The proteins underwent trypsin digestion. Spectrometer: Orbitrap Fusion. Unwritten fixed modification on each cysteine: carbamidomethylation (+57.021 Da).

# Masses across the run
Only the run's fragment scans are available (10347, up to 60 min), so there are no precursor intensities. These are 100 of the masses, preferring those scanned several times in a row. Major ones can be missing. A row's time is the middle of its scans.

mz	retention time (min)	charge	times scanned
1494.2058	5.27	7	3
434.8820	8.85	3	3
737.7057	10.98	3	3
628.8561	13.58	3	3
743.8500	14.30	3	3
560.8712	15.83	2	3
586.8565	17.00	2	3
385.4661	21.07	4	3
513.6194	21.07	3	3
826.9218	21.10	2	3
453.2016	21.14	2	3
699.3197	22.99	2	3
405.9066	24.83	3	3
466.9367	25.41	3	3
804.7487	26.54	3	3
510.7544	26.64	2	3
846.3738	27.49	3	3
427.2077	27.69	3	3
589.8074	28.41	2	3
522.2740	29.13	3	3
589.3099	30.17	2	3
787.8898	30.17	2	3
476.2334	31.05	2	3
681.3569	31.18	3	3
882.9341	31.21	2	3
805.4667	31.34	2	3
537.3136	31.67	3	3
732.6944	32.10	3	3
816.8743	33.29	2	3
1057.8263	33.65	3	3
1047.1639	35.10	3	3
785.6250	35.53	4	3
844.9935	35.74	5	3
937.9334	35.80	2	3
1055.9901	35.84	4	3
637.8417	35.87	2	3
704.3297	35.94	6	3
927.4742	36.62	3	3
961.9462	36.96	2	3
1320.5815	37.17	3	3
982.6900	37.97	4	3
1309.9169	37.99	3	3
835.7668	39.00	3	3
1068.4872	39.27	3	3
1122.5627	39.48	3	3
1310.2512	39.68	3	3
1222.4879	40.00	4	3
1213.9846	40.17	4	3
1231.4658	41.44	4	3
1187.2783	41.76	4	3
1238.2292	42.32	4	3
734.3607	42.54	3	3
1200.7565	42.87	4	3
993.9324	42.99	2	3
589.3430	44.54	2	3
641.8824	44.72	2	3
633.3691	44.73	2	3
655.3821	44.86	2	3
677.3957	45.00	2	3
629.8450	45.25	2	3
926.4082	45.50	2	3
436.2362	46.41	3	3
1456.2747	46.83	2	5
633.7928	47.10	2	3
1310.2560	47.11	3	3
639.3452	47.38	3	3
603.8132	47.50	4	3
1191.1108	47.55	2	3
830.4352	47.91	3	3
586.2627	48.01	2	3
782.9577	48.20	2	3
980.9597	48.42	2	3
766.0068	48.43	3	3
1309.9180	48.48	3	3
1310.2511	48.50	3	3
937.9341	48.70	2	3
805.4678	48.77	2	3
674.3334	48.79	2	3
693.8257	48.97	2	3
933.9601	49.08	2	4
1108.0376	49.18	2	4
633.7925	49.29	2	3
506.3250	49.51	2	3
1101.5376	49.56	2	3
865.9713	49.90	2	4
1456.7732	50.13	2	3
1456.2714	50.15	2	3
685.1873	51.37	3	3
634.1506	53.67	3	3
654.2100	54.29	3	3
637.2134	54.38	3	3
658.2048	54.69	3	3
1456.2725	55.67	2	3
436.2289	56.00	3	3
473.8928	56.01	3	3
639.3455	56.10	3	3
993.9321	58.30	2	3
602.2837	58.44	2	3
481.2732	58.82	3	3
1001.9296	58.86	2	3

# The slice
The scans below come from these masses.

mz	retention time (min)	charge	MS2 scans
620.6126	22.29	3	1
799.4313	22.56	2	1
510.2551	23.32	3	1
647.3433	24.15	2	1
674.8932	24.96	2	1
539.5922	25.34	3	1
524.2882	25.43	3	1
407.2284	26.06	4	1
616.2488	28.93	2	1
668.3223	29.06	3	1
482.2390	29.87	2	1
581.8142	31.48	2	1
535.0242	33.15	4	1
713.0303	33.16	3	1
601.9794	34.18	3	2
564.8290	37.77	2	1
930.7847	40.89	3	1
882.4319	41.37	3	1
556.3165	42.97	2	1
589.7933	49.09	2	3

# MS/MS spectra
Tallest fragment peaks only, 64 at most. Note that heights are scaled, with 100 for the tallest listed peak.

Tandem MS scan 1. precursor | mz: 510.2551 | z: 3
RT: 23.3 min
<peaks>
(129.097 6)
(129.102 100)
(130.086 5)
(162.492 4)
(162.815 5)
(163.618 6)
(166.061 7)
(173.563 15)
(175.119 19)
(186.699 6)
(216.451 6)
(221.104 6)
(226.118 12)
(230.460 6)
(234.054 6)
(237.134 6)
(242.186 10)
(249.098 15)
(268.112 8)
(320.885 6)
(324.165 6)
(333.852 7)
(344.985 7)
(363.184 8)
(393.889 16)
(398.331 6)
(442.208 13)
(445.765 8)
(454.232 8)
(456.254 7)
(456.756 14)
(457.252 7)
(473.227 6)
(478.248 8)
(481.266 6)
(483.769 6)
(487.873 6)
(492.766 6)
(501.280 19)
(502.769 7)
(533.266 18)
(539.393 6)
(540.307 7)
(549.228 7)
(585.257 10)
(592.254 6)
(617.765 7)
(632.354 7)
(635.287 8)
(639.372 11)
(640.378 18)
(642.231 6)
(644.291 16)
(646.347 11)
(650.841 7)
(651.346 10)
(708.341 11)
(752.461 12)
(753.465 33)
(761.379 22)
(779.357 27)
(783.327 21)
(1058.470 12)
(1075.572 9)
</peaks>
Assignment: LKTQCHDLTQER
Assignment confidence: 99%
Annotated peaks:
  761.379 y6
  175.119 y1
  533.266 y4
  644.291 y10 2+
  442.208 b7 2+
  1058.470 y8
  646.347 y5
  708.341 y11 2+
  585.257 y9-NH3 2+
  242.186 b2
  635.287 y10-H2O 2+

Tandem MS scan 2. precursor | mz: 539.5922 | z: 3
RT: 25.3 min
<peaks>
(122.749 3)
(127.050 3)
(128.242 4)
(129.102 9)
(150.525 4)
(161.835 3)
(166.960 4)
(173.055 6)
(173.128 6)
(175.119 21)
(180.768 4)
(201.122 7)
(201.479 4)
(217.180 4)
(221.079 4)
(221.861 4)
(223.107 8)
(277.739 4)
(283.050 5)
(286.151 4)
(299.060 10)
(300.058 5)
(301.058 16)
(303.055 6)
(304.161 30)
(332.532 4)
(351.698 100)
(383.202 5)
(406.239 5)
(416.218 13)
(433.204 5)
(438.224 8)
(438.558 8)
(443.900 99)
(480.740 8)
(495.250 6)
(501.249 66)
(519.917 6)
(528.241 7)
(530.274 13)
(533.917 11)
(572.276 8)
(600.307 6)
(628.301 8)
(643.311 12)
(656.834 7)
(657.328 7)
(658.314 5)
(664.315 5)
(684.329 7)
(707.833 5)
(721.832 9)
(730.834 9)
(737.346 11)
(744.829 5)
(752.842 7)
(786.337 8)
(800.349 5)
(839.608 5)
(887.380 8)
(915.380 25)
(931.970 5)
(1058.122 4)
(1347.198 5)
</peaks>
Assignment: DGDNRVEEIREER
Assignment confidence: 99%
Annotated peaks:
  351.698 y5 2+
  443.900 y10 3+
  501.249 y12 3+
  304.161 y2
  915.380 b8
  175.119 y1
  530.274 y8 2+
  416.218 y6 2+
  533.917 precursor-NH3 3+
  721.832 b12 2+
  786.337 b7
  572.276 y4-NH3
  480.740 y7 2+
  887.380 a8
  656.834 y10-NH3 2+
  173.055 b2
  433.204 y3
  286.151 y2-H2O

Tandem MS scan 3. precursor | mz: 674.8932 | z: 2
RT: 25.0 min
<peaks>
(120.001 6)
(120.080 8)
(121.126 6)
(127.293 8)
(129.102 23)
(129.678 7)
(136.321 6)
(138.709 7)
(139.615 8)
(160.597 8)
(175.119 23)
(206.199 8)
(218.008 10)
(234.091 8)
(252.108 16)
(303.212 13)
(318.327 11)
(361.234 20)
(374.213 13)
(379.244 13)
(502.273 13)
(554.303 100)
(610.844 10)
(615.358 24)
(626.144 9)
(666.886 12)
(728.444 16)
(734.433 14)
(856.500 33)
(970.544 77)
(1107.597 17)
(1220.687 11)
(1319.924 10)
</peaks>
Assignment: KLHNQLLQAQR
Assignment confidence: 99%
Annotated peaks:
  554.303 y9 2+
  970.544 y8
  856.500 y7
  615.358 y5
  175.119 y1
  361.234 b3-H2O
  1107.597 y9
  252.108 int(HN)
  728.444 y6
  734.433 b6
  374.213 y3
  379.244 b3
  502.273 y4
  1220.687 y10
  610.844 y10 2+

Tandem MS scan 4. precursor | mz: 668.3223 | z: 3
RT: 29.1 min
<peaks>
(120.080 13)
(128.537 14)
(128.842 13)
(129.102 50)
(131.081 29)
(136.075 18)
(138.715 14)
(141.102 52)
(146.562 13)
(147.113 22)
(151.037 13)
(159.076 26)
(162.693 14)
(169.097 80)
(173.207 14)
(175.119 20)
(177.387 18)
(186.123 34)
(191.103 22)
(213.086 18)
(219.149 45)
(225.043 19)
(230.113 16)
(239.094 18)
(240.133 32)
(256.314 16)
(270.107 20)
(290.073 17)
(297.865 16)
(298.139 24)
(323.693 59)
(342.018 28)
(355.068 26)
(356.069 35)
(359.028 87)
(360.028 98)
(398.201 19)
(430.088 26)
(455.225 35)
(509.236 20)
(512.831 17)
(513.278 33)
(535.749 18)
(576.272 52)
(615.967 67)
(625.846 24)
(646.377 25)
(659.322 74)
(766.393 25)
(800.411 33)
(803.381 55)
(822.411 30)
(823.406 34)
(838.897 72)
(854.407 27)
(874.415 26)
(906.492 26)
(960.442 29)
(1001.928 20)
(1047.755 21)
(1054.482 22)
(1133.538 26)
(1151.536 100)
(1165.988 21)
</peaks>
Assignment: SAPAAGPDGKAPEYEWQTK
Assignment confidence: 80%
Could also be: SAPAAGPDGKPAEYEWQTK [10%]
Annotated peaks (top candidate):
  1151.536 y9
  838.897 y15 2+
  803.381 y14 2+
  576.272 y9 2+
  129.102 y1-H2O
  455.225 b6
  240.133 int(APA)
  131.081 a2
  854.407 y6
  159.076 b2
  874.415 y16 2+
  298.139 int(APE)
  147.113 y1
  270.107 int(GPD)
  509.236 int(PAAGPD)
  398.201 b5
  136.075 imm. Y

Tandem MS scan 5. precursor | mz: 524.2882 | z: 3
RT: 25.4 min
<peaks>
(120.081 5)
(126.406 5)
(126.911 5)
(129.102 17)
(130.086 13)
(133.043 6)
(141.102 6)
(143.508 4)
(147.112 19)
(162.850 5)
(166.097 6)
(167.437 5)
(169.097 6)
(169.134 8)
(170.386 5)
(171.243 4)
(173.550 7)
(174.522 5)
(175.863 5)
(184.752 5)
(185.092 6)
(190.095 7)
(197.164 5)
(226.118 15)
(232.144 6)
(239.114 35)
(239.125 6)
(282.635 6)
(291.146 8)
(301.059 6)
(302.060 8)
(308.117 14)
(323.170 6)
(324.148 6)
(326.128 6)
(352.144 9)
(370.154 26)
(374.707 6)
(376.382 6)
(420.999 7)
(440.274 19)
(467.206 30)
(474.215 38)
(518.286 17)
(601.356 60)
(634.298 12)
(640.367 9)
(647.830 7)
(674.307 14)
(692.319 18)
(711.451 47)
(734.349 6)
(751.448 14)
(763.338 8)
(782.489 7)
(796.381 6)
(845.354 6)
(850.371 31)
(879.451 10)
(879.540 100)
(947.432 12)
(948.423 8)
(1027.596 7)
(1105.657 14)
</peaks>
Assignment: HTMPPQPAPRPTIK
Assignment confidence: 99%
Annotated peaks:
  879.540 y8
  601.356 y11 2+
  711.451 y6
  239.114 b2
  467.206 b4
  370.154 b3
  147.112 y1
  440.274 y8 2+
  692.319 b6
  129.102 y1-H2O
  518.286 precursor-H2O 3+
  226.118 int(PQ)
  674.307 b6-H2O
  130.086 y1-NH3
  352.144 b3-H2O
  782.489 y7
  141.102 int(PA-CO)
  282.635 b5 2+
  169.097 int(PA)
  323.170 int(PPQ)

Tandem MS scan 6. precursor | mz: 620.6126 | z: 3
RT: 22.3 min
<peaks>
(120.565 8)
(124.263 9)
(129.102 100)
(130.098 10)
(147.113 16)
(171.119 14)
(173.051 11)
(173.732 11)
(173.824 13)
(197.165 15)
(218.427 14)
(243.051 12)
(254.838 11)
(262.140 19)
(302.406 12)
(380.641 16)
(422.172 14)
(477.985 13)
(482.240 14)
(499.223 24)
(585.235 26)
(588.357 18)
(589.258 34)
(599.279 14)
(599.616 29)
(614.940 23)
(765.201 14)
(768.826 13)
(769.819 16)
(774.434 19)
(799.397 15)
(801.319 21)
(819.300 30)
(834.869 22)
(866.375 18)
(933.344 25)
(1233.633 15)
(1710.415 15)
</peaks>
Assignment: KLQAENDKNSM[Oxidation]YCDK
Assignment confidence: 99%
Annotated peaks:
  129.102 y1-H2O
  819.300 y6
  599.616 precursor-CH4SO 3+ isotope
  585.235 y4
  933.344 y7
  614.940 precursor-NH3 3+
  801.319 y13-NH3 2+
  262.140 y2
  866.375 y14 2+
  147.113 y1
  799.397 b7
  599.279 precursor-CH4SO 3+
  422.172 y3

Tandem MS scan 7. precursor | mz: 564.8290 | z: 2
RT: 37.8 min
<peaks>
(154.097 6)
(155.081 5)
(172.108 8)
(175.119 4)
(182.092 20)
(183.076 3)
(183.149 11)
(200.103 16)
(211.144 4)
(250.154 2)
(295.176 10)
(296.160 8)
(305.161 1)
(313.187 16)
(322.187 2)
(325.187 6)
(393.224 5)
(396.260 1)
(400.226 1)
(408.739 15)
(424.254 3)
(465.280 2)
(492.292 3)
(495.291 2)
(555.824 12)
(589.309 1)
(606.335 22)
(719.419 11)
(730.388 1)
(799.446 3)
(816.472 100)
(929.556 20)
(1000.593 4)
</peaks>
Assignment: QALPINVAFR
Assignment confidence: 99%
Annotated peaks:
  816.472 y7
  606.335 y5
  929.556 y8
  182.092 b2-H2O
  313.187 b3
  200.103 b2
  408.739 y7 2+
  555.824 precursor-H2O 2+
  183.149 int(LP-CO)
  719.419 y6
  295.176 b3-H2O
  172.108 a2
  296.160 b3-NH3
  325.187 int(PIN)
  393.224 y3
  175.119 y1
  211.144 int(LP)
  1000.593 y9
  492.292 y4
  183.076 b2-NH3
  799.446 y7-NH3
  424.254 int(PINV)
  465.280 y8 2+
  322.187 y2
  495.291 int(PINVA)
  589.309 y5-NH3
  305.161 y2-NH3
  400.226 y7-NH3 2+

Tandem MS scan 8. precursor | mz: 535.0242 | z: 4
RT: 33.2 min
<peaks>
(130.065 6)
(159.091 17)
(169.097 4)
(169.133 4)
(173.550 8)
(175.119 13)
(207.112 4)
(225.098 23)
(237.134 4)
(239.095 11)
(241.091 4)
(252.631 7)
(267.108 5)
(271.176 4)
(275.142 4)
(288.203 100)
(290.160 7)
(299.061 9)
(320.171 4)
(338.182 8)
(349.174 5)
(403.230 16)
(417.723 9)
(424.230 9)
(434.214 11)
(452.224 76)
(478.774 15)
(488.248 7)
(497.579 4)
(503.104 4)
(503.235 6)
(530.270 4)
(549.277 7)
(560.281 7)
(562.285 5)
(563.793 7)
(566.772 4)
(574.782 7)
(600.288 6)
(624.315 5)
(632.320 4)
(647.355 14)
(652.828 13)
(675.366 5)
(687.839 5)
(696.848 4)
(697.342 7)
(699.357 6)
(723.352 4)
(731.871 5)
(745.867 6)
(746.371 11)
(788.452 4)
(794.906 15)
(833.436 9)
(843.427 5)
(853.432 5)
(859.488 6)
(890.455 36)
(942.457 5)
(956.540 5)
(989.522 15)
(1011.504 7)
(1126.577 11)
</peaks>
Assignment: HSLNPPVEHHVGWIMDIR
Assignment confidence: 99%
Annotated peaks:
  288.203 y2
  452.224 b4
  890.455 y7
  225.098 b2
  159.091 imm. W
  403.230 y3
  794.906 y13 2+
  989.522 y8
  647.355 y5
  652.828 b12 2+
  175.119 y1
  746.371 y12 2+
  1126.577 y9
  434.214 b4-H2O
  833.436 y6
  424.230 a4
  338.182 b3
  549.277 b5
  697.342 int(PPVEHH)
  560.281 int(PPVEH)
  574.782 b10 2+
  563.793 y9 2+
  1011.504 b9
  600.288 int(PVEHH)
  745.867 b13 2+
  503.235 int(VEHH)
  699.357 int(PVEHHV)
  687.839 y11-H2O 2+
  843.427 y14 2+
  267.108 int(EH)
  624.315 b11 2+
  632.320 y10 2+
  275.142 b5 2+
  271.176 y2-NH3
  237.134 int(HV)
  497.579 b13 3+
  320.171 b3-H2O
  696.848 y11 2+
  530.270 y13 3+

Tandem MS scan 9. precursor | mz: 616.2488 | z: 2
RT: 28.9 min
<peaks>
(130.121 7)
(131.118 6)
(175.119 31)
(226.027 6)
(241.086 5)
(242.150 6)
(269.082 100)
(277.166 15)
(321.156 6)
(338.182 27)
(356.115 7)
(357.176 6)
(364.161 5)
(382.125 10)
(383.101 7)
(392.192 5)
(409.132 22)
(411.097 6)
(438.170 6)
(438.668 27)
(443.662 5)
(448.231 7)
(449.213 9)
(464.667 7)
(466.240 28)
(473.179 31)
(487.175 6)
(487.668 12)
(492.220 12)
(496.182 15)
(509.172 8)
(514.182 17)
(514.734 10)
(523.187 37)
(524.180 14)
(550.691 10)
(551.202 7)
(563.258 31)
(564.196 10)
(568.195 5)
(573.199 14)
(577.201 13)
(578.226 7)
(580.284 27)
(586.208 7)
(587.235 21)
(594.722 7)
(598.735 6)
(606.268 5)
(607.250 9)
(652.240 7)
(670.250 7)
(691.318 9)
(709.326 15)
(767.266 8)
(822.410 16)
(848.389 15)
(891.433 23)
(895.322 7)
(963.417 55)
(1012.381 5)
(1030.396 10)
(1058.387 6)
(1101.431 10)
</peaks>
Assignment: LQDLENQYR with an iron(III) ion in place of three protons (+52.911 Da); the site is not settled
Assignment confidence: 90%
Annotated peaks:
  175.119 y1
  563.258 y4-NH3
  466.240 y3
  338.182 y2
  580.284 y4
  822.410 y6
  709.326 y5
  449.213 y3-NH3
  691.318 y5-H2O
  448.231 y3-H2O
  357.176 int(LEN)
  242.150 b2
  321.156 y2-NH3

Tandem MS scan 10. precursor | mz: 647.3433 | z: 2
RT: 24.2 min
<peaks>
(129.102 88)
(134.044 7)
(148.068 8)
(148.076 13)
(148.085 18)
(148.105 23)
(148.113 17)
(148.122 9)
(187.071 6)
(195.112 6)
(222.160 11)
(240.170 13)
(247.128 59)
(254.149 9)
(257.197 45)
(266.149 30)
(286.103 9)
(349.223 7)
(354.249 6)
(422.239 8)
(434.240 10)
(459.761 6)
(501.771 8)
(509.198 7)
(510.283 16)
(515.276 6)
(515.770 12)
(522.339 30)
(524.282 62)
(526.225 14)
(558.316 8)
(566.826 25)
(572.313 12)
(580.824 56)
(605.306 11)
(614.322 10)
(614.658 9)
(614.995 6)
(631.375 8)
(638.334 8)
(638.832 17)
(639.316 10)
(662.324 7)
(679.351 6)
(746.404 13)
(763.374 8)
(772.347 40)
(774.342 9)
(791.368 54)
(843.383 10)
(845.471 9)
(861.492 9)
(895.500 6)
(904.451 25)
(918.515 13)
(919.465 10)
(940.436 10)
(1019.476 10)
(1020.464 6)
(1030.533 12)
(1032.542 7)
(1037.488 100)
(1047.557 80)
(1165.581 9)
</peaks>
Assignment: KKPPAPAGNGELD
Assignment confidence: 99%
Annotated peaks:
  1037.488 y11
  1047.557 b11
  524.282 b11 2+
  247.128 y2
  580.824 b12 2+
  257.197 b2
  772.347 y8
  522.339 b5
  266.149 int(PPA)
  638.832 precursor-NH3 2+
  526.225 int(PAGNGE)
  918.515 b10
  240.170 b2-NH3
  515.770 b11-NH3 2+
  1030.533 b11-NH3
  572.313 b12-NH3 2+
  434.240 int(PPAPA)
  843.383 y9
  940.436 y10
  1019.476 y11-H2O
  1165.581 y12
  861.492 b9
  638.334 precursor-H2O 2+
  134.044 y1
  515.276 b11-H2O 2+
  187.071 int(GE)
  1020.464 y11-NH3
  354.249 b3
  195.112 int(PP)
  459.761 b10 2+

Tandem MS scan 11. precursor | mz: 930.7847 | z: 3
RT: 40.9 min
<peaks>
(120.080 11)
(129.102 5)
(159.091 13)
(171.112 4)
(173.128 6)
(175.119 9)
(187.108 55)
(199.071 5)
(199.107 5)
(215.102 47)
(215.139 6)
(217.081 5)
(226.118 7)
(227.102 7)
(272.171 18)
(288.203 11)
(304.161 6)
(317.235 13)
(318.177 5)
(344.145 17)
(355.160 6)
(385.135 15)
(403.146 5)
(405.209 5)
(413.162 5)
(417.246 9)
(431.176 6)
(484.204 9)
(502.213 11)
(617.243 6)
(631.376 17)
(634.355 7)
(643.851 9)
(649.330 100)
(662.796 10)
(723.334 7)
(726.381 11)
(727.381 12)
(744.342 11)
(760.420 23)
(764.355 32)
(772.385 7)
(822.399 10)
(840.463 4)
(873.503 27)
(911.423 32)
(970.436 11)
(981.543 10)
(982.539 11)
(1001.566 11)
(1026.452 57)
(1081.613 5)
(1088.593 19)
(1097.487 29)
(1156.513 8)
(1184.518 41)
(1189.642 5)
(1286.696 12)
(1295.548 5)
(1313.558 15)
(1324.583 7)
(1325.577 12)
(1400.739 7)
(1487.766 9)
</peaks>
Assignment: LEKEDEPEWFSGGPTSQLETIELR
Assignment confidence: 99%
Annotated peaks:
  873.503 y7
  760.420 y6
  1088.593 y9
  631.376 y5
  159.091 imm. W
  1286.696 y11
  744.342 b6
  970.436 b8
  502.213 int(EKED)
  1001.566 y8
  120.080 imm. F
  288.203 y2
  643.851 y11 2+
  1487.766 y14
  417.246 y3
  175.119 y1
  1156.513 b9
  1400.739 y13
  215.139 a2
  1189.642 y10

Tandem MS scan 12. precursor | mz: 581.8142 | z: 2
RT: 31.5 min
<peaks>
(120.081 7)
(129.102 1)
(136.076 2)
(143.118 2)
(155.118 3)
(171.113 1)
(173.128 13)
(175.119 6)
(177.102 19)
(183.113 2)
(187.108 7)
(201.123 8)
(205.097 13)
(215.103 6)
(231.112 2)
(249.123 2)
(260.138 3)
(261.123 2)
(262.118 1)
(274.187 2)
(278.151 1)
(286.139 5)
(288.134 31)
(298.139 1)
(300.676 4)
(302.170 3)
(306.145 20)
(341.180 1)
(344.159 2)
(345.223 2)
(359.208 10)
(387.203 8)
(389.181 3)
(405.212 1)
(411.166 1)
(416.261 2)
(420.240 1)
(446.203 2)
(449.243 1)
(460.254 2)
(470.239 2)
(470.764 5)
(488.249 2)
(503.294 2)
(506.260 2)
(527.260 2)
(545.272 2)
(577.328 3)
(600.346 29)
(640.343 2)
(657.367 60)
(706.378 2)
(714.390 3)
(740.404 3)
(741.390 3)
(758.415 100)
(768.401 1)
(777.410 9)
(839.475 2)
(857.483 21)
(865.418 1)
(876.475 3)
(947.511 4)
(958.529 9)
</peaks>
Assignment: GFTVTGPSAAVR
Assignment confidence: 99%
Annotated peaks:
  758.415 y8
  657.367 y7
  288.134 b3-H2O
  600.346 y6
  857.483 y9
  306.145 b3
  177.102 a2
  173.128 int(TV-CO)
  205.097 b2
  958.529 y10
  201.123 int(TV)
  387.203 b4-H2O
  120.081 imm. F
  175.119 y1
  470.764 y10-H2O 2+
  300.676 y6 2+
  741.390 y8-NH3
  302.170 int(TVT)
  740.404 y8-H2O
  416.261 y4
  503.294 y5
  231.112 int(FT-H2O)
  488.249 b5-H2O
  640.343 y7-NH3
  143.118 int(AV-CO)
  249.123 int(FT)
  545.272 b6-H2O
  183.113 int(TV-H2O)
  345.223 y3
  506.260 b5
  839.475 y9-H2O
  274.187 y2
  420.240 y9-H2O 2+
  405.212 b4
  278.151 a3
  171.113 int(AV)

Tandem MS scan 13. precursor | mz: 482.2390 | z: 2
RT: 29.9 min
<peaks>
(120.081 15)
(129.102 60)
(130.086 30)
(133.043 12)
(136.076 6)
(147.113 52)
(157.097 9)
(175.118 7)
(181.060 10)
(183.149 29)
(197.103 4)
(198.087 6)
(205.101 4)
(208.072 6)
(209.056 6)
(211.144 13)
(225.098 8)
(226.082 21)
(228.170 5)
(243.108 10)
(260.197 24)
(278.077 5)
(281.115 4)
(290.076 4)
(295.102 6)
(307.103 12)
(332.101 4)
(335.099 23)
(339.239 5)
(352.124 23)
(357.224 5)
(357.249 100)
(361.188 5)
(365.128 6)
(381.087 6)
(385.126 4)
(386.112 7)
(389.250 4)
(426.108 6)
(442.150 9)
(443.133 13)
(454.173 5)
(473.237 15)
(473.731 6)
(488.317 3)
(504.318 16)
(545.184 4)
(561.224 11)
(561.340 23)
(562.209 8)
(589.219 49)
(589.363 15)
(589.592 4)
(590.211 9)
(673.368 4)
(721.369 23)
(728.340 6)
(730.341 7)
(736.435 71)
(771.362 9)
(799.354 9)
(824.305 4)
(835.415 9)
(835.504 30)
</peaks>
Assignment: QNCGFPLK
Assignment confidence: 99%
Annotated peaks:
  357.249 y3
  129.102 y1-H2O
  147.113 y1
  589.219 b5-H2O
  130.086 y1-NH3
  183.149 int(PL-CO)
  260.197 y2
  721.369 y6
  561.340 y5
  226.082 b2-NH3
  504.318 y4
  473.237 precursor-H2O 2+
  120.081 imm. F
  443.133 b4-NH3
  211.144 int(PL)
  133.043 imm. C(cam)
  243.108 b2
  442.150 b4-H2O
  799.354 b7-H2O
  835.415 y7
  225.098 b2-H2O
  386.112 b3-NH3
  473.731 precursor-NH3 2+
  365.128 int(CGF)
  361.188 y6 2+
  339.239 y3-H2O
  385.126 b3-H2O
  332.101 int(NCG)

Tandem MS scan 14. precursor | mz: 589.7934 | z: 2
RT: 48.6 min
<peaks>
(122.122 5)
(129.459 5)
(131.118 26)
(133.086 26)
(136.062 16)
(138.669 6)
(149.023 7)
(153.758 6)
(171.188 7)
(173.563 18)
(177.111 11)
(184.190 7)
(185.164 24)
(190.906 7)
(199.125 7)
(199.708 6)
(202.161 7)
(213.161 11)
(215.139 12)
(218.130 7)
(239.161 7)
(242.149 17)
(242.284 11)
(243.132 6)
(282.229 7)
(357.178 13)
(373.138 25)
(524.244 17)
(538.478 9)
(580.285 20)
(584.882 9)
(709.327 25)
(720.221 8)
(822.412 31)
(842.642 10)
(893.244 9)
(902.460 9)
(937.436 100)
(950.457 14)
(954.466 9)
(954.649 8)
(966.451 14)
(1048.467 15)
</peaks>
Compared with scan 9, the neutral mass is about 52.91 Da lighter. Shared peaks include that scan's b2, y4, y5 and y6.
Assignment: LQDLENQYR
Assignment confidence: 99%
Annotated peaks:
  937.436 y7
  822.412 y6
  709.327 y5
  580.285 y4
  524.244 y8-H2O 2+
  242.149 b2
  1048.467 y8-NH3
  357.178 b3

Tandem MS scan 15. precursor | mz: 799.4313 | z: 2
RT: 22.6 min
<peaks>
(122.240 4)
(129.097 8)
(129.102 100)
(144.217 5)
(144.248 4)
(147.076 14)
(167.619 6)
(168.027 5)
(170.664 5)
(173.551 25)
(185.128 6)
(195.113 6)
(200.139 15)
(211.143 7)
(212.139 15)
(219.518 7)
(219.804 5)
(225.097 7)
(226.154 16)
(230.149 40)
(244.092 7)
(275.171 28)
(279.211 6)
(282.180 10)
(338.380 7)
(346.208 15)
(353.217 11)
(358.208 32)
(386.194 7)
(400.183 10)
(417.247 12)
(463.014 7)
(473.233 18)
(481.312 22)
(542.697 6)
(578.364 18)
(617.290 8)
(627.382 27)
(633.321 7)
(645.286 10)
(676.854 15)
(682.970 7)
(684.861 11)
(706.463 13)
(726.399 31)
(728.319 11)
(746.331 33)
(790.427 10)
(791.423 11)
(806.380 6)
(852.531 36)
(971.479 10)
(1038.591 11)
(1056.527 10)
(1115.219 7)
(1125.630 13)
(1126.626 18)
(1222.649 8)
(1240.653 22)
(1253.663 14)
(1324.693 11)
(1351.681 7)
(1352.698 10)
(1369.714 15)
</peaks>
Assignment: TKQDSGEPKPLAAKQ
Assignment confidence: 99%
Annotated peaks:
  230.149 b2
  852.531 y8
  746.331 b7
  358.208 b3
  726.399 b14 2+
  275.171 y2
  627.382 y6
  481.312 int(PLAAK)
  1240.653 y12
  473.233 b4
  1126.626 y11 isotope
  578.364 int(PKPLAA)
  226.154 int(PK)
  346.208 y3
  212.139 b2-H2O
  200.139 int(AK)
  147.076 y1
  1125.630 y11
  417.247 y4
  1038.591 y10
  353.217 int(PLAA)
  728.319 b7-H2O
  684.861 y13 2+
  971.479 b9
  790.427 precursor-H2O 2+
  282.180 int(PLA)
  617.290 b6
  1222.649 y12-H2O
  1351.681 y13-NH3
  244.092 int(QD)
  211.143 int(PL)
  185.128 int(LA)

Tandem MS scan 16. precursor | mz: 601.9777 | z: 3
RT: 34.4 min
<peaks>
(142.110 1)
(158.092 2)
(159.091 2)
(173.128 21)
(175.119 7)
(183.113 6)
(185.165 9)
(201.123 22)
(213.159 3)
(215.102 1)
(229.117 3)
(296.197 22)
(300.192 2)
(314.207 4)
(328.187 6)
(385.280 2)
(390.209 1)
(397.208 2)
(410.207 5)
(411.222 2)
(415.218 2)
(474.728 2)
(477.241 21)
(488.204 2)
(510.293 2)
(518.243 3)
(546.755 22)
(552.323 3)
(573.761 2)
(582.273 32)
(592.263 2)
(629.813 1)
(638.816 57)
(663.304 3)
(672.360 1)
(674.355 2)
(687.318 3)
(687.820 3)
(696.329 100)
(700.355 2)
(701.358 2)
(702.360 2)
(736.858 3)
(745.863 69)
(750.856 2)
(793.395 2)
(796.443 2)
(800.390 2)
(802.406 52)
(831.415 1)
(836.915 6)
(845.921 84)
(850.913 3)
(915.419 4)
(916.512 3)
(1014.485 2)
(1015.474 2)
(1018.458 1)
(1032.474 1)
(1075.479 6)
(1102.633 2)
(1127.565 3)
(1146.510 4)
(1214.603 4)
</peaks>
Assignment: ISLVDLAGSERADSSGAR
Assignment confidence: 99%
Annotated peaks:
  696.329 y14 2+
  845.921 y17 2+
  745.863 y15 2+
  638.816 y13 2+
  802.406 y16 2+
  582.273 y12 2+
  296.197 b3-H2O
  201.123 b2
  546.755 y11 2+
  477.241 y5
  173.128 a2
  185.165 int(LV-CO)
  175.119 y1
  1075.479 y11-NH3
  328.187 int(LVD)
  183.113 b2-H2O
  836.915 y17-H2O 2+
  410.207 y8 2+
  1146.510 y12-NH3
  314.207 b3
  213.159 int(LV)
  663.304 y7
  687.820 y14-NH3 2+
  518.243 y10 2+
  736.858 y15-H2O 2+
  229.117 int(DL)
  687.318 y14-H2O 2+
  300.192 int(SLV)
  793.395 y16-H2O 2+
  415.218 int(SLVD)
  158.092 y1-NH3
  573.761 y12-NH3 2+
  474.728 y9 2+
  510.293 b5-H2O
  592.263 y6
  1018.458 y10-NH3
  629.813 y13-H2O 2+
  390.209 y4
  215.102 int(VD)

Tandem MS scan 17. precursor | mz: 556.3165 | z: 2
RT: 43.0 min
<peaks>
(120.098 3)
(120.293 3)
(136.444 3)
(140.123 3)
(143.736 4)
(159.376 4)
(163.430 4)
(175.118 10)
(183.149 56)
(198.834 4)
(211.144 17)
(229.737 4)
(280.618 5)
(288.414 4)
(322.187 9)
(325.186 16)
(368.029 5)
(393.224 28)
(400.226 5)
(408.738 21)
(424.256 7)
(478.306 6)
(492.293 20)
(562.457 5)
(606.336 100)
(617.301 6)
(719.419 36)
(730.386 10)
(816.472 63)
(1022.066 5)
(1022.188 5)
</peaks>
Relative to scan 7, the neutral mass is about 17.02 Da lighter. The peaks in common include scan 7's y1, y2, y3, y4, y5, y7 and y7 2+.
Assignment: [Gln->pyro-Glu]-QALPINVAFR
Assignment confidence: 99%
Annotated peaks:
  606.336 y5
  816.472 y7
  183.149 int(LP-CO)
  393.224 y3
  408.738 y7 2+
  492.293 y4
  211.144 int(LP)
  325.186 int(PIN)
  175.118 y1
  322.187 y2
  424.256 int(PINV)
  400.226 y7-NH3 2+

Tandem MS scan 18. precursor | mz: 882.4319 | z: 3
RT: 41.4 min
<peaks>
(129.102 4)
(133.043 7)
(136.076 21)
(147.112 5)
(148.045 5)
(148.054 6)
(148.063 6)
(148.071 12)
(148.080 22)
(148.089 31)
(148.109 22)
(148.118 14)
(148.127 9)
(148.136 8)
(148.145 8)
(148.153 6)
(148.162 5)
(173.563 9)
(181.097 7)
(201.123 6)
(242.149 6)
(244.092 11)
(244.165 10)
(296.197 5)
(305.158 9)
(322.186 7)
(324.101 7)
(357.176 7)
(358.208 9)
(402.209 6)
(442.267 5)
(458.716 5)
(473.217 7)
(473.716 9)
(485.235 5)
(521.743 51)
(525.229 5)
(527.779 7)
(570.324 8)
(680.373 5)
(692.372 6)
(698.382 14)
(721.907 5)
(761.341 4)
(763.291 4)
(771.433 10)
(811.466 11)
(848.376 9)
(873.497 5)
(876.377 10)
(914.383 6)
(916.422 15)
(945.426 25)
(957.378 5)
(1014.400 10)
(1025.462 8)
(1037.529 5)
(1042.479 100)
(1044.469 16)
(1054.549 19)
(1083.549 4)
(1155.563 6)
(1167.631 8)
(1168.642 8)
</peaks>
Assignment: ISLQQQIQDIYCLPPSNENQEK
Assignment confidence: 99%
Annotated peaks:
  1042.479 y9
  521.743 y9 2+
  945.426 y8
  136.076 imm. Y
  1054.549 b9
  698.382 b6
  811.466 b7
  244.092 int(QD)
  473.716 y8 2+ isotope
  848.376 y7
  1168.642 b10 isotope
  570.324 b5
  1167.631 b10
  473.217 y8 2+
  324.101 int(YC)
  357.176 int(IQD)
  133.043 imm. C(cam)
  242.149 int(LQ)
  1155.563 y10
  201.123 b2
  442.267 b4
  680.373 b6-H2O
  296.197 b3-H2O
  1037.529 b9-NH3
  147.112 y1
  525.229 int(PPSNE)
  485.235 int(QIQD)
  761.341 y6
  129.102 y1-H2O

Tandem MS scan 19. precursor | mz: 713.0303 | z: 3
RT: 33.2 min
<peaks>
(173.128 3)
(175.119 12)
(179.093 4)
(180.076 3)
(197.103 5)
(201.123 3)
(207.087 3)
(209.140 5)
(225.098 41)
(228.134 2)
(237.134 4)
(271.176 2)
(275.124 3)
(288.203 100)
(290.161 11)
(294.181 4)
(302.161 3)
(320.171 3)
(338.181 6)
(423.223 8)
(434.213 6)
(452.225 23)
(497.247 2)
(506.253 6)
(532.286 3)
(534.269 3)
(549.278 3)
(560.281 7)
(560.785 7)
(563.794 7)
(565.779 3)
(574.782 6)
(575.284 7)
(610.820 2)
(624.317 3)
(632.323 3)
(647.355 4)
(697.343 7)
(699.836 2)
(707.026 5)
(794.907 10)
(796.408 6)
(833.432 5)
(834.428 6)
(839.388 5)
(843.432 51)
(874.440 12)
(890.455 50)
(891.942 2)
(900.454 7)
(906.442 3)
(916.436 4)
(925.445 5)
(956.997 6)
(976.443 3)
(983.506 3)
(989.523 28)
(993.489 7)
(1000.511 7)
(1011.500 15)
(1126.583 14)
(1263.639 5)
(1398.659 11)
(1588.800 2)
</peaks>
The same neutral mass as scan 8, at another charge and at about the same time. Shared peaks include scan 8's y6, y7, y8, y9, y9 2+, y10 2+, y13 2+ and y14 2+.
Assignment: HSLNPPVEHHVGWIMDIR
Assignment confidence: 99%
Annotated peaks:
  288.203 y2
  843.432 y14 2+
  890.455 y7
  225.098 b2
  989.523 y8
  452.225 b4
  1011.500 b9
  1126.583 y9
  175.119 y1
  874.440 b8
  794.907 y13 2+
  423.223 int(PPVE)
  563.794 y9 2+
  1000.511 y17 2+
  575.284 b10 2+ isotope
  560.281 int(PPVEH)
  697.343 int(PPVEHH)
  900.454 y15 2+
  993.489 b9-H2O
  506.253 b9 2+
  338.181 b3
  434.213 b4-H2O
  956.997 y16 2+
  834.428 y14-H2O 2+
  574.782 b10 2+
  833.432 y6
  707.026 precursor-H2O 3+
  209.140 int(HV-CO)
  1263.639 y10
  925.445 b16 2+
  197.103 a2
  237.134 int(HV)
  916.436 b16-H2O 2+
  294.181 int(PPV)
  647.355 y5
  207.087 b2-H2O
  565.779 b10-H2O 2+
  549.278 b5
  173.128 int(SL-CO)
  320.171 b3-H2O
  534.269 y4
  632.323 y10 2+
  624.317 b11 2+
  275.124 int(HH)
  983.506 a9
  201.123 int(SL)
  497.247 b9-H2O 2+
  271.176 y2-NH3
  1588.800 y13
  228.134 int(LN)
  891.942 y15-NH3 2+

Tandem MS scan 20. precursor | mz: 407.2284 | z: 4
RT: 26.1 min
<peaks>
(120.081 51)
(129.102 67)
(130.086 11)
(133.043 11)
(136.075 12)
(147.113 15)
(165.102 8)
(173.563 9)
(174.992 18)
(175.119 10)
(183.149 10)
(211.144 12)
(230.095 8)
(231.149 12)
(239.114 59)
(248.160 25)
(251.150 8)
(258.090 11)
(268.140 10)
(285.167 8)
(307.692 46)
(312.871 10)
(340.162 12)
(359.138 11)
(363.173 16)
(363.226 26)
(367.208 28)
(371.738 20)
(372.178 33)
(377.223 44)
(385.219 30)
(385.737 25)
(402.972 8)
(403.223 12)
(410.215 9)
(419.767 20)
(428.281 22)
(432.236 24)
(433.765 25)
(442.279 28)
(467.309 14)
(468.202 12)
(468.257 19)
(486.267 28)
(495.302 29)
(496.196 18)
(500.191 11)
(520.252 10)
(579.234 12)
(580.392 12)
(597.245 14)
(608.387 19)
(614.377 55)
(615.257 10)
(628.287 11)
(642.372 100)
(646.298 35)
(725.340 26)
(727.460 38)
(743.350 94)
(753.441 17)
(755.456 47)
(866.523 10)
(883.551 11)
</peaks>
Assignment: KFQRPLLPCTHTK
Assignment confidence: 99%
Annotated peaks:
  743.350 y6
  129.102 y1-H2O
  239.114 int(TH)
  120.081 imm. F
  377.223 b6-NH3 2+
  646.298 y5
  372.178 y6 2+
  385.219 y3
  495.302 int(QRPL)
  442.279 b7 2+
  367.208 y3-H2O
  486.267 y4
  725.340 y6-H2O
  385.737 b6 2+
  248.160 y2
  433.765 b7-NH3 2+
  432.236 int(FQR)
  468.257 y4-H2O
  496.196 int(PCTH)
  753.441 b6-NH3
  363.173 y6-H2O 2+
  147.113 y1
  597.245 int(PCTHT)
  340.162 int(THT)
  403.223 precursor-NH3 4+ isotope
  211.144 int(PL)
  628.287 y5-H2O
  883.551 b7
  359.138 int(PCT)
  258.090 int(PC)
  133.043 imm. C(cam)
  130.086 y1-NH3
  500.191 int(CTHT)
  866.523 b7-NH3
  183.149 int(PL-CO)
  285.167 int(QR)
  230.095 int(PC-CO)
  402.972 precursor-NH3 4+

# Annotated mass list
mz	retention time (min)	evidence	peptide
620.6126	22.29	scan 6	KLQAENDKNSM[Oxidation]YCDK
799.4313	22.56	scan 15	TKQDSGEPKPLAAKQ
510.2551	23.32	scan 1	LKTQCHDLTQER
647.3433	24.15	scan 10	KKPPAPAGNGELD
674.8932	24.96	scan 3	KLHNQLLQAQR
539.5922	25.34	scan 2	DGDNRVEEIREER
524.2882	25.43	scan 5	HTMPPQPAPRPTIK
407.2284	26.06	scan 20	KFQRPLLPCTHTK
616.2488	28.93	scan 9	LQDLENQYR plus an iron(III) ion in place of three protons (+52.911 Da), site not determined
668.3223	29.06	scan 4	SAPAAGPDGKAPEYEWQTK (uncertain)
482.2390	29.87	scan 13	QNCGFPLK
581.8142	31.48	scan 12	GFTVTGPSAAVR
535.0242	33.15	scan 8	HSLNPPVEHHVGWIMDIR
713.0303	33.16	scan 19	HSLNPPVEHHVGWIMDIR
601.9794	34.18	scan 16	ISLVDLAGSERADSSGAR
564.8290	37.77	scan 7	QALPINVAFR
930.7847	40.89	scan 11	LEKEDEPEWFSGGPTSQLETIELR
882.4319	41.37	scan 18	ISLQQQIQDIYCLPPSNENQEK
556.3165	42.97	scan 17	[Gln->pyro-Glu]-QALPINVAFR
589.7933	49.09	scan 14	LQDLENQYR